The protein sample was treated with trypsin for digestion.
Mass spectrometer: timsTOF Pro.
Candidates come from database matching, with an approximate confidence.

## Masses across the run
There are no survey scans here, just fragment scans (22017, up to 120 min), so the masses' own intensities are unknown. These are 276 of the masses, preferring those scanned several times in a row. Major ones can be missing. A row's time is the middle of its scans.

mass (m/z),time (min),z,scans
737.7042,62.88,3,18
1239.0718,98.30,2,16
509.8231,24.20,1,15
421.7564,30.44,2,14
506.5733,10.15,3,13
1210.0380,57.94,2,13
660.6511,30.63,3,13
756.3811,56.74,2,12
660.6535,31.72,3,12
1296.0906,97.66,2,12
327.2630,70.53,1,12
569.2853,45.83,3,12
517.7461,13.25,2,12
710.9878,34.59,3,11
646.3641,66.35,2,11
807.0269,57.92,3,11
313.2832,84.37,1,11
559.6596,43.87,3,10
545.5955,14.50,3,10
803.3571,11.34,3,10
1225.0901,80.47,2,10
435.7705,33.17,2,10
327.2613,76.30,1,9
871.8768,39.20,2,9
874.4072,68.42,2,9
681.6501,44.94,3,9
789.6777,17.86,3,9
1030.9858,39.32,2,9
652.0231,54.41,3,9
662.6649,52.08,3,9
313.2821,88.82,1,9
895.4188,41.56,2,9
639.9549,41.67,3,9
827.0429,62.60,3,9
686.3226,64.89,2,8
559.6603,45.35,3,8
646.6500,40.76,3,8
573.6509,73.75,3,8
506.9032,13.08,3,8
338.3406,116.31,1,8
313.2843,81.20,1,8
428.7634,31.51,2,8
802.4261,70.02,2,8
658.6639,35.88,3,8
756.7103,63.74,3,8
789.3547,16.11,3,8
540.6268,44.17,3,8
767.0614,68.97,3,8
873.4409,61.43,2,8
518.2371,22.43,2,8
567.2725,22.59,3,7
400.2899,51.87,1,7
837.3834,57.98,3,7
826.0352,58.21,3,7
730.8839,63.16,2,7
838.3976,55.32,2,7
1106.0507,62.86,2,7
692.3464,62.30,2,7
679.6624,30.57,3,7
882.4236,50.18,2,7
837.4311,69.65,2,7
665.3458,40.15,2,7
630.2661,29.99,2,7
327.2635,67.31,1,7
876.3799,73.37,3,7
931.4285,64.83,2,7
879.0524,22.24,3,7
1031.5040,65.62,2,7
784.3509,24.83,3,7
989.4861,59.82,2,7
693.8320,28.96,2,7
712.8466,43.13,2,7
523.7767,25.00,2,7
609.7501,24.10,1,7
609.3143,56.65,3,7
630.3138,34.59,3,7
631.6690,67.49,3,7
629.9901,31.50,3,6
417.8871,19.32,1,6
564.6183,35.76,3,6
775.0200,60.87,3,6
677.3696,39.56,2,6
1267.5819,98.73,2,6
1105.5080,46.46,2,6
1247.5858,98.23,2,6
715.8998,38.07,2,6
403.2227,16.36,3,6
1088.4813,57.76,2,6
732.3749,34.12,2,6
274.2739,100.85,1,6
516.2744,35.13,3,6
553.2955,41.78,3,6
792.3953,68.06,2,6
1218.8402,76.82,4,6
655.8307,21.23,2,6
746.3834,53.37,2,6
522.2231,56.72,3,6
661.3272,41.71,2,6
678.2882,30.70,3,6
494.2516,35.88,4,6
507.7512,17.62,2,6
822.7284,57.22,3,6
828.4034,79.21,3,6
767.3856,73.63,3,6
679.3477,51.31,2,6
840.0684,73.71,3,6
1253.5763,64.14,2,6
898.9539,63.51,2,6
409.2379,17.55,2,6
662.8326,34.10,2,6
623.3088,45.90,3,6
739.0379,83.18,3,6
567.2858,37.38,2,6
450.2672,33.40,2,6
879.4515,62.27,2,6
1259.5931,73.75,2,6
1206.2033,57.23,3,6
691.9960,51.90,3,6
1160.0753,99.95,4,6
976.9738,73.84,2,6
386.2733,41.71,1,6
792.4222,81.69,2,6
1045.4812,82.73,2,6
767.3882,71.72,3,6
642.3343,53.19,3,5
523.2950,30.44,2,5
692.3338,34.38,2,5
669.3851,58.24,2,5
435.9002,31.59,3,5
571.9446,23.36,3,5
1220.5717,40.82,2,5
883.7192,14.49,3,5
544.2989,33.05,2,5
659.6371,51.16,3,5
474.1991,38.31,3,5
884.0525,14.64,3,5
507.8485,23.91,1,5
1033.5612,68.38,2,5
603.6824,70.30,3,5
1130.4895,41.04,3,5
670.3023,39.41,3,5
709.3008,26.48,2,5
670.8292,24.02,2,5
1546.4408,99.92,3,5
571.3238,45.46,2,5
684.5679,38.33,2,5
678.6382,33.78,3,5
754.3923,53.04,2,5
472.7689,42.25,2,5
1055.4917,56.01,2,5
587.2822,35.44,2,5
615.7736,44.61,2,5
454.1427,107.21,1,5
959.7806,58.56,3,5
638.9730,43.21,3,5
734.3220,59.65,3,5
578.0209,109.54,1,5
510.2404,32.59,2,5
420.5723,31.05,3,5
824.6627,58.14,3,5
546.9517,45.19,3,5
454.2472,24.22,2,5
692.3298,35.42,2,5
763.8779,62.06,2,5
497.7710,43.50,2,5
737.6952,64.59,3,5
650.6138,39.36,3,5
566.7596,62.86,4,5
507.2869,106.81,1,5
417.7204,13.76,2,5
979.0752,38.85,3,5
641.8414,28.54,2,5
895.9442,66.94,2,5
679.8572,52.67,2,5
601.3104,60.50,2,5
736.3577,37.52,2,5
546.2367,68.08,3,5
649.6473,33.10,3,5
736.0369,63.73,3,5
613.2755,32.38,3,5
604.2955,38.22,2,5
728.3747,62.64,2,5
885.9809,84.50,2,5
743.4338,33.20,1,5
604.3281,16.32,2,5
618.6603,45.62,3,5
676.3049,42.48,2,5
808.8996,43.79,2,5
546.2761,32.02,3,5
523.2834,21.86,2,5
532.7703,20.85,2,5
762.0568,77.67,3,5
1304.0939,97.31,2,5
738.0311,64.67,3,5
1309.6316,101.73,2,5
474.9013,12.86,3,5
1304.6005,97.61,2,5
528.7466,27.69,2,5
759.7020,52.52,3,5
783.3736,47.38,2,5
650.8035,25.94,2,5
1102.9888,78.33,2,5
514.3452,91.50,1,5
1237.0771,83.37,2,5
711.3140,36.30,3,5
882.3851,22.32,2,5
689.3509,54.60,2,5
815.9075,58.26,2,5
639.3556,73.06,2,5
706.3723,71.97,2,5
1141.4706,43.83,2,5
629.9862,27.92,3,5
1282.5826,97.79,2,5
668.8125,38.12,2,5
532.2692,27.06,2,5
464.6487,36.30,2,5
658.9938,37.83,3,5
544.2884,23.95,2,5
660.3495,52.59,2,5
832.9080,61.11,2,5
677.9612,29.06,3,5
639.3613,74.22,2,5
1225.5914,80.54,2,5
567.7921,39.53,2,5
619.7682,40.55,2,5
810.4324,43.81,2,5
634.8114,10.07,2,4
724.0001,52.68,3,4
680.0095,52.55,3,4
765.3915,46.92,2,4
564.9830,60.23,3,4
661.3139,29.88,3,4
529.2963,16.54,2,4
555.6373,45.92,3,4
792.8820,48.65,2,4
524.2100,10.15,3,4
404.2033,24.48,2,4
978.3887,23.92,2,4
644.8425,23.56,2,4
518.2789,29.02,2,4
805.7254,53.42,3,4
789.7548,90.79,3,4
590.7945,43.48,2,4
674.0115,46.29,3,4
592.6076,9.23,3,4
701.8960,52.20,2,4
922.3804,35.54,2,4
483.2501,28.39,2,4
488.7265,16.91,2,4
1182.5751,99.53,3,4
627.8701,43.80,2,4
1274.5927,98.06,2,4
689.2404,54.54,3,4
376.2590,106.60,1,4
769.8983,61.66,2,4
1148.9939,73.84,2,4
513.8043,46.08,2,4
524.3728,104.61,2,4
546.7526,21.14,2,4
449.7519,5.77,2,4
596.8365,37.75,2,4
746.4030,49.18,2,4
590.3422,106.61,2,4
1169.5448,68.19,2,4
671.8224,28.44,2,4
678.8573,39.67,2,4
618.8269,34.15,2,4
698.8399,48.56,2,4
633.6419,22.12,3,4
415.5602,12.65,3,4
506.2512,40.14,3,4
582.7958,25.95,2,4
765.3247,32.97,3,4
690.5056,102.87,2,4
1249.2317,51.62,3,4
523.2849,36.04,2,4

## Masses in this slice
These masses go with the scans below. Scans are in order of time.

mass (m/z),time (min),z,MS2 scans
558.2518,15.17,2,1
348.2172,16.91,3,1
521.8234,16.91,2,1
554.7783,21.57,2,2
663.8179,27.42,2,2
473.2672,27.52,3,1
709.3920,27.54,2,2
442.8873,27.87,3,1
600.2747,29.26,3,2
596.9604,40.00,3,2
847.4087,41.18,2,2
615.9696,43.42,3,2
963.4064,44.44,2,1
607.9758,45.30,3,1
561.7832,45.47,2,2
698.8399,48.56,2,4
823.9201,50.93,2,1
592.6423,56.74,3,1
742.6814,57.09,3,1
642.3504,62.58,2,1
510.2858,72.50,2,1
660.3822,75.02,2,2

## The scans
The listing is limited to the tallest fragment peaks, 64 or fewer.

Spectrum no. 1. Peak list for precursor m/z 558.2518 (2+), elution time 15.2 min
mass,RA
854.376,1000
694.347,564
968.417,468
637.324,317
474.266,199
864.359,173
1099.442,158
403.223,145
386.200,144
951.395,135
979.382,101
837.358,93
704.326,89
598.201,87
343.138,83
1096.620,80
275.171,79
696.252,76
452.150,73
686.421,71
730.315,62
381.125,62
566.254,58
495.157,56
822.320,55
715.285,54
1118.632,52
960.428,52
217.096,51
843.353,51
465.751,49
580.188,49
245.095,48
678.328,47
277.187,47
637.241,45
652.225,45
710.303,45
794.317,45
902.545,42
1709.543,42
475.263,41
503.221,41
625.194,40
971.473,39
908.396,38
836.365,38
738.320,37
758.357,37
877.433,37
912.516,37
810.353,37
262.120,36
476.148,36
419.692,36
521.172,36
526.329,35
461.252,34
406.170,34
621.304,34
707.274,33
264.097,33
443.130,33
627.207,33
Annotated peaks: b2-17 245.10, b2 262.12, y3 275.17, y4-17 386.20, y4 403.22, y5 474.27, b5-17 625.19, y6 637.32, y7 694.35, b6-17 696.25, y8-17 837.36, y8 854.38, y9-17 951.40, y9 968.42
Top hit: FNC(cam)GYAQGAK (99%)

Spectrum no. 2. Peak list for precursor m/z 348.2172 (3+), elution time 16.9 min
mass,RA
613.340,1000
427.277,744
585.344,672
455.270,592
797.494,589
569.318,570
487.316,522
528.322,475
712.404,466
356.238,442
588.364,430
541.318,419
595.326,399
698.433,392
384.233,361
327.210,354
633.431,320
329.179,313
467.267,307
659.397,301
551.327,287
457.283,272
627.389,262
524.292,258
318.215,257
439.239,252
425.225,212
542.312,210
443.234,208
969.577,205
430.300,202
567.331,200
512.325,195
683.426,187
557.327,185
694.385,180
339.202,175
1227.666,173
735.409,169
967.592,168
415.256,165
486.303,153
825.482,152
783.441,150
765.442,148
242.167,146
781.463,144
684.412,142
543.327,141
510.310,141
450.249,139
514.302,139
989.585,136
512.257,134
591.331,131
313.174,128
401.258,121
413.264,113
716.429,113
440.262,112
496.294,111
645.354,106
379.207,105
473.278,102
Annotated peaks: b3 327.21, int. TGLG 329.18, a4 356.24, b4 384.23, a5 427.28, y4 430.30, b10-17(2+) 440.26, b5 455.27, y10(2+) 486.30, y5 487.32, a7 585.34, y6 588.36, b7-18 595.33, b7 613.34, y7 659.40, y8-18 698.43, y8 716.43, b9-18 765.44, b9 783.44
Top hit: AVRGATGLGLK (99%)

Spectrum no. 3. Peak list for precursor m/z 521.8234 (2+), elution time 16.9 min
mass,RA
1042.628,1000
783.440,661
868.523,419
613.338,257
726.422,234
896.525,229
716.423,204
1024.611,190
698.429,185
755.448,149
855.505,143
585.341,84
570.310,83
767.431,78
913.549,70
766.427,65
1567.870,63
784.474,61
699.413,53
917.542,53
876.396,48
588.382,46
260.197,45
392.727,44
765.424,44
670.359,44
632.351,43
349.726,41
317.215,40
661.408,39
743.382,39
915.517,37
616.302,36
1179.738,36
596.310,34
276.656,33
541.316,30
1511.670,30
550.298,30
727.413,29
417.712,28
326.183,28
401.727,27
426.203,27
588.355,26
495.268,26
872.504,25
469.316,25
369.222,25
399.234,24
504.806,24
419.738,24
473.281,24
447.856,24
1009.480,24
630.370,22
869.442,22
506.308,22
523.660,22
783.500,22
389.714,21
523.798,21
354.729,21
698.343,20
Same neutral mass as scan 2, at another charge and at about the same time. Shared peaks include scan 2's b7, b9 and y8.
Annotated peaks: y2 260.20, y3 317.22, a7 585.34, b7-17 596.31, b7 613.34, y8-18 698.43, y8-17 699.41, y8 716.42, b8 726.42, a9 755.45, b9-18 765.42, b9-17 766.43, b9 783.44, y9-17 855.51, b10 896.53, parent 1042.63
Top hit: AVRGATGLGLK (99%)

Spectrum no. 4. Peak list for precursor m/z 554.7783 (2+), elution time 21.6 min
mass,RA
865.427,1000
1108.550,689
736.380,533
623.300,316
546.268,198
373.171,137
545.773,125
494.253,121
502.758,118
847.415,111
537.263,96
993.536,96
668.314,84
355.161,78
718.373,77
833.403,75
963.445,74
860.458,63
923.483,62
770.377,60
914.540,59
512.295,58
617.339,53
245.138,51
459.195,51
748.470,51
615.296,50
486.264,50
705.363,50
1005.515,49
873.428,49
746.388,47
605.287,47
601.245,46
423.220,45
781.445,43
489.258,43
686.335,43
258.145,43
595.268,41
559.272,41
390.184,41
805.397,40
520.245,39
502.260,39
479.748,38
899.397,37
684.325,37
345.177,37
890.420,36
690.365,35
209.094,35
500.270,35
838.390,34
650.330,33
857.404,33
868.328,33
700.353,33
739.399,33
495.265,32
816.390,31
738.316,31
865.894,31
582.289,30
Annotated peaks: y2-18 258.15, a3 345.18, b3-18 355.16, b3 373.17, y3 423.22, b4 486.26, y4 494.25, int. KEIE 500.27, parent-18(2+) 545.77, parent-17(2+) 546.27, y5-18 605.29, b5 615.30, y5 623.30, b6-18 668.31, b6 686.34, y6-18 718.37, y6 736.38, b7-17 816.39, b7 833.40, y7-18 847.42, y7 865.43, y8 993.54, parent 1108.55
Top hit: DKEIEAFEK (99%)

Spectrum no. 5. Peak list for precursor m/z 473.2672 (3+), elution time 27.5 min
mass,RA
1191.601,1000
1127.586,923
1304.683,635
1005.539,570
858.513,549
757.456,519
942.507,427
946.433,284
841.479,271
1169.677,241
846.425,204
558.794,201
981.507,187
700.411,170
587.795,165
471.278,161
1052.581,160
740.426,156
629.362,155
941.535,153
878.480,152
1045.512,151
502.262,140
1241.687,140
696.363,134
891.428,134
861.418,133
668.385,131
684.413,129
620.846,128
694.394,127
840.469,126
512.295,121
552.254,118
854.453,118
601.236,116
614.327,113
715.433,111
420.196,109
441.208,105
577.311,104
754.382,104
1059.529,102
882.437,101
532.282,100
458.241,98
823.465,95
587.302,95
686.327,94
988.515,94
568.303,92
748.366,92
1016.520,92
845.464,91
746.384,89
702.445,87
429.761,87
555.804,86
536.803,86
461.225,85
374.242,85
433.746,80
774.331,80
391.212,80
Annotated peaks: y3 374.24, y8(2+) 429.76, y10-18(2+) 558.79, y11-18(2+) 587.30, y11-17(2+) 587.80, y7-17 740.43, y7 757.46, y8-17 841.48, y8 858.51, y9-64 941.54, y9-17 988.52, y9 1005.54, y11 1191.60, y12 1304.68
Top hit: LIGEM(ox)TGGRIQVK (95%)

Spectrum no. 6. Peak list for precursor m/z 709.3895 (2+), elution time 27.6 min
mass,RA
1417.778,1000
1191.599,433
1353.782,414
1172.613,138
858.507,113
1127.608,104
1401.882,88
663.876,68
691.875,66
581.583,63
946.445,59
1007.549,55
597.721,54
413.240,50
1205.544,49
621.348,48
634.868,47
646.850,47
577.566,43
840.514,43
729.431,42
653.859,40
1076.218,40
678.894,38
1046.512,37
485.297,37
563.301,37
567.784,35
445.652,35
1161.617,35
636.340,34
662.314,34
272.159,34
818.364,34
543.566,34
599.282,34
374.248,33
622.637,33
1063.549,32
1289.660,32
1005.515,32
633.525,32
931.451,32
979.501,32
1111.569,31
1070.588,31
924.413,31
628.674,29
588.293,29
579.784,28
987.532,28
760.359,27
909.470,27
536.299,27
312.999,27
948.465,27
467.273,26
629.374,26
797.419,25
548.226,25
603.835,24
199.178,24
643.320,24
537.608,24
Annotated peaks: a2 199.18, b4 413.24, b12(2+) 636.34, b6-18 643.32, y8-18 840.51, y8 858.51, b9 931.45, y9-18 987.53, y10-64 1070.59, y11-64 1127.61, b11 1172.61, y11 1191.60, parent 1417.78
Top hit: LIGEM(ox)TGGRIQVK (99%)

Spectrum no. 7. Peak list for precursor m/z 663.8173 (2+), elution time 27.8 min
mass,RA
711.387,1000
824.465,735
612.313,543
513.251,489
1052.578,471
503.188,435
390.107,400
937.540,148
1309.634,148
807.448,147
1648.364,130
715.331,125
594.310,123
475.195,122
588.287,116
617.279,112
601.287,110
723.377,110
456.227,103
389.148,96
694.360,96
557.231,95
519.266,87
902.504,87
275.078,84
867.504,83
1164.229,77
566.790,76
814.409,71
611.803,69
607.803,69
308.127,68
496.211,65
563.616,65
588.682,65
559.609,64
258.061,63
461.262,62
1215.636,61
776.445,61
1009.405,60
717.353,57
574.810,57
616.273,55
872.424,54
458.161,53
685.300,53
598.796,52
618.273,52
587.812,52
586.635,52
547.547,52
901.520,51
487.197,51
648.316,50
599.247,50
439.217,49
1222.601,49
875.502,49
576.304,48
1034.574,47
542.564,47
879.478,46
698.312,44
Annotated peaks: b2 275.08, int. C(cam)DL 389.15, b3 390.11, y4 456.23, a4 475.20, b4 503.19, y5 513.25, y6-18 594.31, b5-17 599.25, y6 612.31, b5 616.27, y7-17 694.36, b6-17 698.31, y7 711.39, b6 715.33, y8-17 807.45, b7 814.41, y8 824.47, y9 937.54, y10-18 1034.57, y10 1052.58
Top hit: NC(cam)DLIVVGSHGR (90%)

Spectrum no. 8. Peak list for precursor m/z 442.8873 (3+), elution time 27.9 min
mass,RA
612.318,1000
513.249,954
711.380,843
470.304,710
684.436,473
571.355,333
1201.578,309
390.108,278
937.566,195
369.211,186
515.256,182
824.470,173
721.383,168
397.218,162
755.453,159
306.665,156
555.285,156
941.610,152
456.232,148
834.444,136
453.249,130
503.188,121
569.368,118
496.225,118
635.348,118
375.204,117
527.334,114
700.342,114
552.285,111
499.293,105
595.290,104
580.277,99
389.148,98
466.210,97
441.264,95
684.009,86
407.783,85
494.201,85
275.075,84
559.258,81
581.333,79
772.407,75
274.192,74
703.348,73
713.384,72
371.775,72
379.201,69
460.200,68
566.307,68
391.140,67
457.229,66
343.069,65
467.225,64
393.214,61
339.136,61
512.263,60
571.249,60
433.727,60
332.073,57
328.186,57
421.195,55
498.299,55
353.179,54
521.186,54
The same neutral mass as scan 7, in a different charge state and at about the same time. Recurring here: scan 7's b3, b4, y4, y5, y6, y7 and y8.
Annotated peaks: y6(2+) 306.67, int. C(cam)DL 389.15, b3 390.11, y4 456.23, y5-17 496.23, b4 503.19, y5 513.25, y6-17 595.29, y6 612.32, y7 711.38, y8 824.47, y9 937.57
Top hit: NC(cam)DLIVVGSHGR (99%)

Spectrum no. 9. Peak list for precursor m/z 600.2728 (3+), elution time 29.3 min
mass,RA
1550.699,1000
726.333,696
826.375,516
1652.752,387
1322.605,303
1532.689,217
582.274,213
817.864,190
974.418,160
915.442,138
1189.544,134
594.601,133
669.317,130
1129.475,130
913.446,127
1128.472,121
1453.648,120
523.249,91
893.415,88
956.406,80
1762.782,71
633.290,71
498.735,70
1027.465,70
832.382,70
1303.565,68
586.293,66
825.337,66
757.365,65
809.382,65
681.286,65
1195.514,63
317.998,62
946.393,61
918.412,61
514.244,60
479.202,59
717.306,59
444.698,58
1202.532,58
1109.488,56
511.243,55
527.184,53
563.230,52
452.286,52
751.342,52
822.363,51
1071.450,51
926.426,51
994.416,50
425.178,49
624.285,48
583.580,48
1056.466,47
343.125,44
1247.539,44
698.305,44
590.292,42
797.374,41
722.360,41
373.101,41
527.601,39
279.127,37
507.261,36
Annotated peaks: int. EGHT 425.18, y4 511.24, y10(2+) 514.24, parent-17(3+) 594.60, y12-18(2+) 624.29, y12(2+) 633.29, y6 669.32, y14-18(2+) 717.31, y7 726.33, b16-18(2+) 817.86, y16(2+) 826.38, b9-18 956.41, b9 974.42, y10 1027.47, y13 1322.61, y15-18 1532.69, y15 1550.70
Top hit: FTVEGHTDSVGSASYNK (99%)

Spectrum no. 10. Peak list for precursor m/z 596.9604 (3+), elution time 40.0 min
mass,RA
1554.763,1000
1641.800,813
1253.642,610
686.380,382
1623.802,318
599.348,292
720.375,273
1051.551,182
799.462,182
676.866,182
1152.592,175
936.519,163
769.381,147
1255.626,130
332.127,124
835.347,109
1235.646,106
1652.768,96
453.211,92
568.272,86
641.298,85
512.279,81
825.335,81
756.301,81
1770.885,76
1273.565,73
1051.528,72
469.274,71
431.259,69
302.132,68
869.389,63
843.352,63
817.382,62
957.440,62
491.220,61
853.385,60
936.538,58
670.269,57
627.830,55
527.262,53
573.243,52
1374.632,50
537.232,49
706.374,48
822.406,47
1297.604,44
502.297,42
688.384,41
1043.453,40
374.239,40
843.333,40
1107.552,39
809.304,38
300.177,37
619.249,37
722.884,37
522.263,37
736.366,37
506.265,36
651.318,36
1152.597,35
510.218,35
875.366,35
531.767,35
Annotated peaks: y6(2+) 300.18, int. DSV 302.13, b3-18 332.13, y3 374.24, y4 431.26, y5 502.30, y6 599.35, y13(2+) 676.87, y7 686.38, y14(2+) 720.38, y15-17(2+) 769.38, y8 799.46, b8-18 835.35, y9 936.52, y10 1051.55, y11 1152.60, y12-18 1235.65, y12 1253.64, y15 1554.76, y16-18 1623.80, y16 1641.80
Top hit: FSDSVTTDHISPAGNIK (99%)

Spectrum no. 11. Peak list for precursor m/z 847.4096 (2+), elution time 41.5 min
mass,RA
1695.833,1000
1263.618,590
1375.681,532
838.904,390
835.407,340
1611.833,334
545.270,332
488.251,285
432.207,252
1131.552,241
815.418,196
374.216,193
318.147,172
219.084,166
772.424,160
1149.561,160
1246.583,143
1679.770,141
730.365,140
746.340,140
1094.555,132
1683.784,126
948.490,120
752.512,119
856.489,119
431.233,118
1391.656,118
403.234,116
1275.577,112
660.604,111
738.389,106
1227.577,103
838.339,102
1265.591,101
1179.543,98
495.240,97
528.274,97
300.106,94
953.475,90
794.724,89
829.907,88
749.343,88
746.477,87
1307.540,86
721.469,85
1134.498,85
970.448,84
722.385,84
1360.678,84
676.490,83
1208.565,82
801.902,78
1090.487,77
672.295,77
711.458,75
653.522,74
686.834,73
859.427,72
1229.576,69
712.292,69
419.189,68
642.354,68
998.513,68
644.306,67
Annotated peaks: b2 219.08, b3 318.15, y3 374.22, a4 403.23, b4 431.23, y4 488.25, b5 545.27, y13(2+) 738.39, b7 746.34, parent-64(2+) 815.42, y7 835.41, parent-17(2+) 838.90, b8 859.43, y8 948.49, y10-18 1131.55, y10 1149.56, y11-17 1246.58, y11 1263.62, b13 1391.66
Top hit: SMVINSNIM(ox)SLNAQR (99%)

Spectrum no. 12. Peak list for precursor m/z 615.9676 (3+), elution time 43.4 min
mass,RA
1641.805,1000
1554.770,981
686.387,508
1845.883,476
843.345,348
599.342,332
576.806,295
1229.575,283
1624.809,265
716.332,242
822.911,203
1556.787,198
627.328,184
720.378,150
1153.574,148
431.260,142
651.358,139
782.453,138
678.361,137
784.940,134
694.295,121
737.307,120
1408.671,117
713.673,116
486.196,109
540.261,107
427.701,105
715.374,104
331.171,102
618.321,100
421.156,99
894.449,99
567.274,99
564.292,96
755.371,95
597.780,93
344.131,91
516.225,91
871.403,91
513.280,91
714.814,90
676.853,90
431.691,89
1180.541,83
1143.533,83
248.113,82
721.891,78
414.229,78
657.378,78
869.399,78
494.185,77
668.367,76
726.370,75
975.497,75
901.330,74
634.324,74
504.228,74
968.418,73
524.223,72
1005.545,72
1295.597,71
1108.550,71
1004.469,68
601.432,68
Against scan 10, this peptide measures about 57.02 Da heavier. The peaks in common include scan 10's y4, y6, y7, y13(2+), y14(2+), y15 and y16.
Annotated peaks: y4-17 414.23, y4 431.26, b4 494.19, b9(2+) 524.22, y11(2+) 576.81, y6 599.34, y12-18(2+) 618.32, y12(2+) 627.33, y7-18 668.37, y13(2+) 676.85, y7 686.39, b6 694.30, y14(2+) 720.38, y8-17 782.45, y15 1554.77, y16-17 1624.81, y16 1641.81, parent 1845.88
Top hit: (cam)-FSDSVTTDHISPAGNIK (85%)

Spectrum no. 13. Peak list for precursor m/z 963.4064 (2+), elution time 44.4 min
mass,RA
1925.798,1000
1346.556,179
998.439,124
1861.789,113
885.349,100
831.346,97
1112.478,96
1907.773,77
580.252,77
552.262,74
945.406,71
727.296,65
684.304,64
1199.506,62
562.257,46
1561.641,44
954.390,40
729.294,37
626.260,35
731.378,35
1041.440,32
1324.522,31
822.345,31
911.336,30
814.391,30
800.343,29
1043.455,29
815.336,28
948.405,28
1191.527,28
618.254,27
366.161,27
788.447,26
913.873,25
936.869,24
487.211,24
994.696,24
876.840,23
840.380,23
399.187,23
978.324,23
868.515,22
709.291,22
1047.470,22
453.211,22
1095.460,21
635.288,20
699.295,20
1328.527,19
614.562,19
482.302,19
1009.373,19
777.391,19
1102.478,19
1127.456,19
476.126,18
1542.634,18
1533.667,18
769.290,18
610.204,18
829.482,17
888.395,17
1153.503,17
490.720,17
Annotated peaks: b3 366.16, y3 453.21, y8-18(2+) 490.72, a5 552.26, b5-18 562.26, b5 580.25, a6 699.30, b6-18 709.29, b6 727.30, y14-18(2+) 822.35, y14(2+) 831.35, y7 885.35, b8-17 911.34, parent-18(2+) 954.39, y8 998.44, b9 1041.44, y9-17 1095.46, y9 1112.48, y10 1199.51, y11-18 1328.53, y11 1346.56, y13-18 1542.63, parent 1925.80
Top hit: TYTDVM(ox)SNLSDETDYR (99%)

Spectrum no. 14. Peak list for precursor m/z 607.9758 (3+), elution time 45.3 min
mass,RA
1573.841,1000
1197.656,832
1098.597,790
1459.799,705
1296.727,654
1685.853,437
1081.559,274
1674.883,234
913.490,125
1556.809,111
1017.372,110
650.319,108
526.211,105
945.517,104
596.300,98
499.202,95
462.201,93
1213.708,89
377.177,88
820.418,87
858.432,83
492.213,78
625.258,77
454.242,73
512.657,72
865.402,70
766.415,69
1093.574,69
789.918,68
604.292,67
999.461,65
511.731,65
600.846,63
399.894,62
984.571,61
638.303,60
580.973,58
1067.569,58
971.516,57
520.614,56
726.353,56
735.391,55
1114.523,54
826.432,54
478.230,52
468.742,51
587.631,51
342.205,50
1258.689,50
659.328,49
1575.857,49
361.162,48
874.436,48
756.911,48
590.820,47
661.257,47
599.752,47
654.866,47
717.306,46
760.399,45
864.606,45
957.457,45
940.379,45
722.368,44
Annotated peaks: int. NYV 377.18, int. TNYV 478.23, y12-17(2+) 590.82, y6 604.29, b5 625.26, y7 760.40, y9-17 913.49, y11-17 1081.56, y11 1098.60, y12 1197.66, y13 1296.73, y14 1459.80, y15-17 1556.81, y15 1573.84, y16 1674.88
Top hit: M(ox)TNYVVPAGIRVGDASR (90%)

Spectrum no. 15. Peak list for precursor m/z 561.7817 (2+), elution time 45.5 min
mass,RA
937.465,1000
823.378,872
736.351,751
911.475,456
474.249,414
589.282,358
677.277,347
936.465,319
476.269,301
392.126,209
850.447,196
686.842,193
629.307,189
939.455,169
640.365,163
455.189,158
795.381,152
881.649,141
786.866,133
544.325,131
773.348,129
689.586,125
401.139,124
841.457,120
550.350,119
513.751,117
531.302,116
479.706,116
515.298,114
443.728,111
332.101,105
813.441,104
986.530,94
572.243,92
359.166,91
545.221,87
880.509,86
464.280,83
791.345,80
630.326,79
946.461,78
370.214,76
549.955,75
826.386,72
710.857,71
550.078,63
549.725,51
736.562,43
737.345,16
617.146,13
Annotated peaks: y4 474.25, y5 589.28, y6 736.35, y7 823.38, y8 936.47
Top hit: SVISFDPTEK (99%)

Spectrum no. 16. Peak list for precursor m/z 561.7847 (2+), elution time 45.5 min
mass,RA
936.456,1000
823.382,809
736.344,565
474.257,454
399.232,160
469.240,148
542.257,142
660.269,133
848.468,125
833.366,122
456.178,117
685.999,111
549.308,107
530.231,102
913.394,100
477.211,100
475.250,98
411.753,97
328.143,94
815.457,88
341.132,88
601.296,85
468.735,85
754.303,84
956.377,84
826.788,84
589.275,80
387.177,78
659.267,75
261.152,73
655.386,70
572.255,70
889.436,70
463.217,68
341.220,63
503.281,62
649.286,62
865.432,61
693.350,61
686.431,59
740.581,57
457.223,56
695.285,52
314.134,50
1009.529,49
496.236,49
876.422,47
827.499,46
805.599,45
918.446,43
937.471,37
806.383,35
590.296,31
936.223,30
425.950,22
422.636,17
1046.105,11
The same precursor as scan 15 and at about the same time. The peaks in common include that scan's y4, y5, y6, y7 and y8.
Annotated peaks: int. DPT 314.13, y4-17 457.22, int. ISFD 463.22, y8(2+) 468.74, y4 474.26, y5-17 572.26, y5 589.28, y6 736.34, y7 823.38, y8-18 918.45, y8 936.46
Top hit: SVISFDPTEK (99%)

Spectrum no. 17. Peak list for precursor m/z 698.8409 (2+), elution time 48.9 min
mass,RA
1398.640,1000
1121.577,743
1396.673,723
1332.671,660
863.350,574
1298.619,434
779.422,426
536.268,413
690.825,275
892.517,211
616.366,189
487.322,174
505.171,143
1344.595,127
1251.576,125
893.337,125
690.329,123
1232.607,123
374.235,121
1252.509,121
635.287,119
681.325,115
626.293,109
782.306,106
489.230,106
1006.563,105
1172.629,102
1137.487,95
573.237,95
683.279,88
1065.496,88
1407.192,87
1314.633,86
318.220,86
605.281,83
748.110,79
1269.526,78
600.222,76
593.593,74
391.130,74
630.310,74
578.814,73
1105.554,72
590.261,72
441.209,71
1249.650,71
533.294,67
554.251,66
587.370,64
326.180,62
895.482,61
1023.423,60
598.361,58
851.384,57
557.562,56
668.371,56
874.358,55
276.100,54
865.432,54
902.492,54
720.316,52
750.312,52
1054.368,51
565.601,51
Annotated peaks: b2 276.10, y4 374.24, b3 391.13, y5 487.32, b4 505.17, y6-18 598.36, y6 616.37, parent-17(2+) 690.33, y7 779.42, y8 892.52, b7-17 893.34, y9 1006.56, y10 1121.58, b10 1137.49, y11-17 1232.61, y11 1249.65, parent 1396.67
Top hit: M(ox)QDNIYEIGGIK (99%)

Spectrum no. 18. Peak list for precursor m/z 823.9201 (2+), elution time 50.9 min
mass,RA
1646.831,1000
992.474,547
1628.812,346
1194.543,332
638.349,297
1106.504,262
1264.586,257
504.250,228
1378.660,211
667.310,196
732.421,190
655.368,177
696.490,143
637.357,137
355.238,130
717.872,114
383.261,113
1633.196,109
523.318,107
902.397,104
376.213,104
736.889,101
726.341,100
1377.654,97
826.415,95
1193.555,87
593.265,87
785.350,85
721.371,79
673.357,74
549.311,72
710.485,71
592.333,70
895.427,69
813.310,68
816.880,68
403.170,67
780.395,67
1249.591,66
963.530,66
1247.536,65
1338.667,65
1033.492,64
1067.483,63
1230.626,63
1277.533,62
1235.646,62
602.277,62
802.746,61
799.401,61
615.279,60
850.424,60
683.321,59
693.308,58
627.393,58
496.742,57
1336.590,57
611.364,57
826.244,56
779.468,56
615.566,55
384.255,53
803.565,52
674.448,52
Annotated peaks: b4 383.26, y8(2+) 496.74, y4 504.25, b6-18 523.32, b7-18 637.36, b7-17 638.35, b7 655.37, y5 667.31, y6 780.40, b9-17 850.42, y7 895.43, y8 992.47, y9 1106.50, y10 1193.56, b12 1230.63, y11-17 1247.54, y11 1264.59, y12 1377.65, parent 1646.83
Top hit: IGVLASNPDLYSNQR (99%)

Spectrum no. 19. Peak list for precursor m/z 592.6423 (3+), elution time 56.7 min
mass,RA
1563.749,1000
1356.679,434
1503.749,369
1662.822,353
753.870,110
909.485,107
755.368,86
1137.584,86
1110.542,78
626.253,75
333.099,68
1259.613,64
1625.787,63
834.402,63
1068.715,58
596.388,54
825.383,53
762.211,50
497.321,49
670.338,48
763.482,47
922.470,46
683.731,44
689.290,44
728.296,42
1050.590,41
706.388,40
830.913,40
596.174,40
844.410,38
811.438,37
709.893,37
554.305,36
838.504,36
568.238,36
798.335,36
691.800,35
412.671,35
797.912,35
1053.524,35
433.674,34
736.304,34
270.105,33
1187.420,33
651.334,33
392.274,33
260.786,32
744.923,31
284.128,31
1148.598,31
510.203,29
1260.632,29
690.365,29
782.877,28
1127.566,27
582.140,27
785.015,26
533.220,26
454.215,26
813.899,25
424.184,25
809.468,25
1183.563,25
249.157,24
Annotated peaks: y3 454.22, b6 596.39, y5 626.25, y14(2+) 753.87, y7 798.34, y15 1563.75, y16 1662.82
Top hit: IVGGLRLPGDATGDC(cam)FK (35%)

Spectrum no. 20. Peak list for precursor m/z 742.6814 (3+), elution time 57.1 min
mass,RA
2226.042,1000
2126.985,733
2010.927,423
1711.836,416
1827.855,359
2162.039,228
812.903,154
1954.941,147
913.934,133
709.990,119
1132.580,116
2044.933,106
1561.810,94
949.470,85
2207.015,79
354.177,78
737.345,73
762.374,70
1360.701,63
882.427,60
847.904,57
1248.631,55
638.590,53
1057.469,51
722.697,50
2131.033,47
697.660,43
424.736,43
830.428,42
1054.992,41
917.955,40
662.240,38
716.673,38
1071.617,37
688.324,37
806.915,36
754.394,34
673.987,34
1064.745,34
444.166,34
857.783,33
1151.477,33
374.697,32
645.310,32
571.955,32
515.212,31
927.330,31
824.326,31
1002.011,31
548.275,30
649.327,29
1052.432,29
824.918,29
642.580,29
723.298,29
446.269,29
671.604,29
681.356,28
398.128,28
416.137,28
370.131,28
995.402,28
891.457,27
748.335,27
Annotated peaks: y7(2+) 374.70, b6 515.21, y6 649.33, y14(2+) 762.37, y15(2+) 812.90, y8-17 830.43, y16-17(2+) 847.90, y17(2+) 913.93, y18(2+) 949.47, y21-18(2+) 1054.99, y11 1132.58, b12 1151.48, y13 1360.70, y16 1711.84, y19 1954.94, y21 2126.99, parent 2226.04
Top hit: VN(deam)GGADSTYIDGIDVVM(ox)GGGRR (95%)

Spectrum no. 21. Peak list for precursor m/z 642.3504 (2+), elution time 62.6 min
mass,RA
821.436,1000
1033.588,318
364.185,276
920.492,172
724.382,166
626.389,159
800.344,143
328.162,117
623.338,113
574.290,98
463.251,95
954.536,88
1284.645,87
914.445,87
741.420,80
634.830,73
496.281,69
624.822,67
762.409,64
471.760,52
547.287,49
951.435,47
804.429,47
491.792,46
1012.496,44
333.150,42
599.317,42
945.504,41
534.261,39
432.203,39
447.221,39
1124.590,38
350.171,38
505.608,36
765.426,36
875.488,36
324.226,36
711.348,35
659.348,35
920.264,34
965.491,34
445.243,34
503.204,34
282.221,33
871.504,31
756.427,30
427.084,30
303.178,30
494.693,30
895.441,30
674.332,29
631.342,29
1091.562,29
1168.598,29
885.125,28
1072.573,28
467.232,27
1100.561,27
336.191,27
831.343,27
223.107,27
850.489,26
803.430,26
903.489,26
Annotated peaks: a2 223.11, a3 336.19, b3 364.19, b4-18 445.24, b4 463.25, y5 623.34, y6 724.38, y7-18 803.43, y7 821.44, y8-17 903.49, y8 920.49, y9 1033.59
Top hit: SYLVPTEFVTK (99%)

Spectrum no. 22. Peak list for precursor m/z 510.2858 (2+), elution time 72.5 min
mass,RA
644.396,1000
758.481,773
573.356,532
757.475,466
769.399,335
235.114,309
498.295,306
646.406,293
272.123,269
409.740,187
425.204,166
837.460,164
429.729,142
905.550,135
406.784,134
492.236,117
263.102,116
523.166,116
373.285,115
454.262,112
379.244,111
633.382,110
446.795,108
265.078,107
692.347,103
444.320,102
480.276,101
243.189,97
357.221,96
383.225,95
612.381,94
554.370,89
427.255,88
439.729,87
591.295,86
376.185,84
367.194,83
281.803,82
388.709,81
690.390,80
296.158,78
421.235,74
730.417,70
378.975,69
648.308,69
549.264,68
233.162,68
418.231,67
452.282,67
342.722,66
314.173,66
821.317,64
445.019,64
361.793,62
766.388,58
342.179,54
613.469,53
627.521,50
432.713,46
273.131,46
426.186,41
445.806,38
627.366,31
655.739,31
Annotated peaks: b2 263.10, int. AEA 272.12, int. IAE-18 296.16, int. IAE 314.17, y3 373.29, b3 376.19, y7(2+) 379.24, int. EAIL 427.26, y4 444.32, y5 573.36, y6-17 627.37, y6 644.40, y7 757.48
Top hit: DFIAEAILK (99%)

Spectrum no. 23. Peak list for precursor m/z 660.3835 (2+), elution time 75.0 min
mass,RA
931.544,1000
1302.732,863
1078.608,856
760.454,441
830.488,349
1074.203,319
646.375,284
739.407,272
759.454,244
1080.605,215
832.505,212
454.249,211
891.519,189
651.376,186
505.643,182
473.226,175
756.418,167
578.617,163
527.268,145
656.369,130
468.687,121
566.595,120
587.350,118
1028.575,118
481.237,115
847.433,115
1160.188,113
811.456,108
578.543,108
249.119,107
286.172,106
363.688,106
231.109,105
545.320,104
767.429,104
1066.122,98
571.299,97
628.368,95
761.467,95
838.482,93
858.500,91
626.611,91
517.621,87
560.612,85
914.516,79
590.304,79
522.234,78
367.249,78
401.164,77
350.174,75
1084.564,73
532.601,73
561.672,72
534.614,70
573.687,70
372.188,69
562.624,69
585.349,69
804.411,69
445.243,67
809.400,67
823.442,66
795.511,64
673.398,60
Annotated peaks: int. TAI 286.17, b3-17 372.19, y5 545.32, y11-18(2+) 587.35, y6-18 628.37, y6 646.38, parent-18(2+) 651.38, b6-18 656.37, y7 759.45, y8 830.49, y9-17 914.52, y9 931.54, y10 1078.61
Top hit: QLFTAITVLDAK (99%)

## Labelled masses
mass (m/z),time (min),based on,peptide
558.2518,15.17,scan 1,FNC(cam)GYAQGAK
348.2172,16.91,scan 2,AVRGATGLGLK
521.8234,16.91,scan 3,AVRGATGLGLK
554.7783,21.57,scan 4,DKEIEAFEK
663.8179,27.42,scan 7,NC(cam)DLIVVGSHGR
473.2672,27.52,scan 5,LIGEM(ox)TGGRIQVK
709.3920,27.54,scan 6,LIGEM(ox)TGGRIQVK
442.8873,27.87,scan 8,NC(cam)DLIVVGSHGR
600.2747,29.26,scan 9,FTVEGHTDSVGSASYNK
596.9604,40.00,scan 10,FSDSVTTDHISPAGNIK
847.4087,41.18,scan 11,SMVINSNIM(ox)SLNAQR
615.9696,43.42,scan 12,(cam)-FSDSVTTDHISPAGNIK
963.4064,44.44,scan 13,TYTDVM(ox)SNLSDETDYR
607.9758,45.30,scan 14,M(ox)TNYVVPAGIRVGDASR
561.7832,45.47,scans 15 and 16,SVISFDPTEK
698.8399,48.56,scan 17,M(ox)QDNIYEIGGIK
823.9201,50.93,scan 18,IGVLASNPDLYSNQR
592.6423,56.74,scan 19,IVGGLRLPGDATGDC(cam)FK (only a guess)
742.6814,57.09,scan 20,VN(deam)GGADSTYIDGIDVVM(ox)GGGRR
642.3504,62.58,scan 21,SYLVPTEFVTK
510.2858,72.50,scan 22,DFIAEAILK
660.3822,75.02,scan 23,QLFTAITVLDAK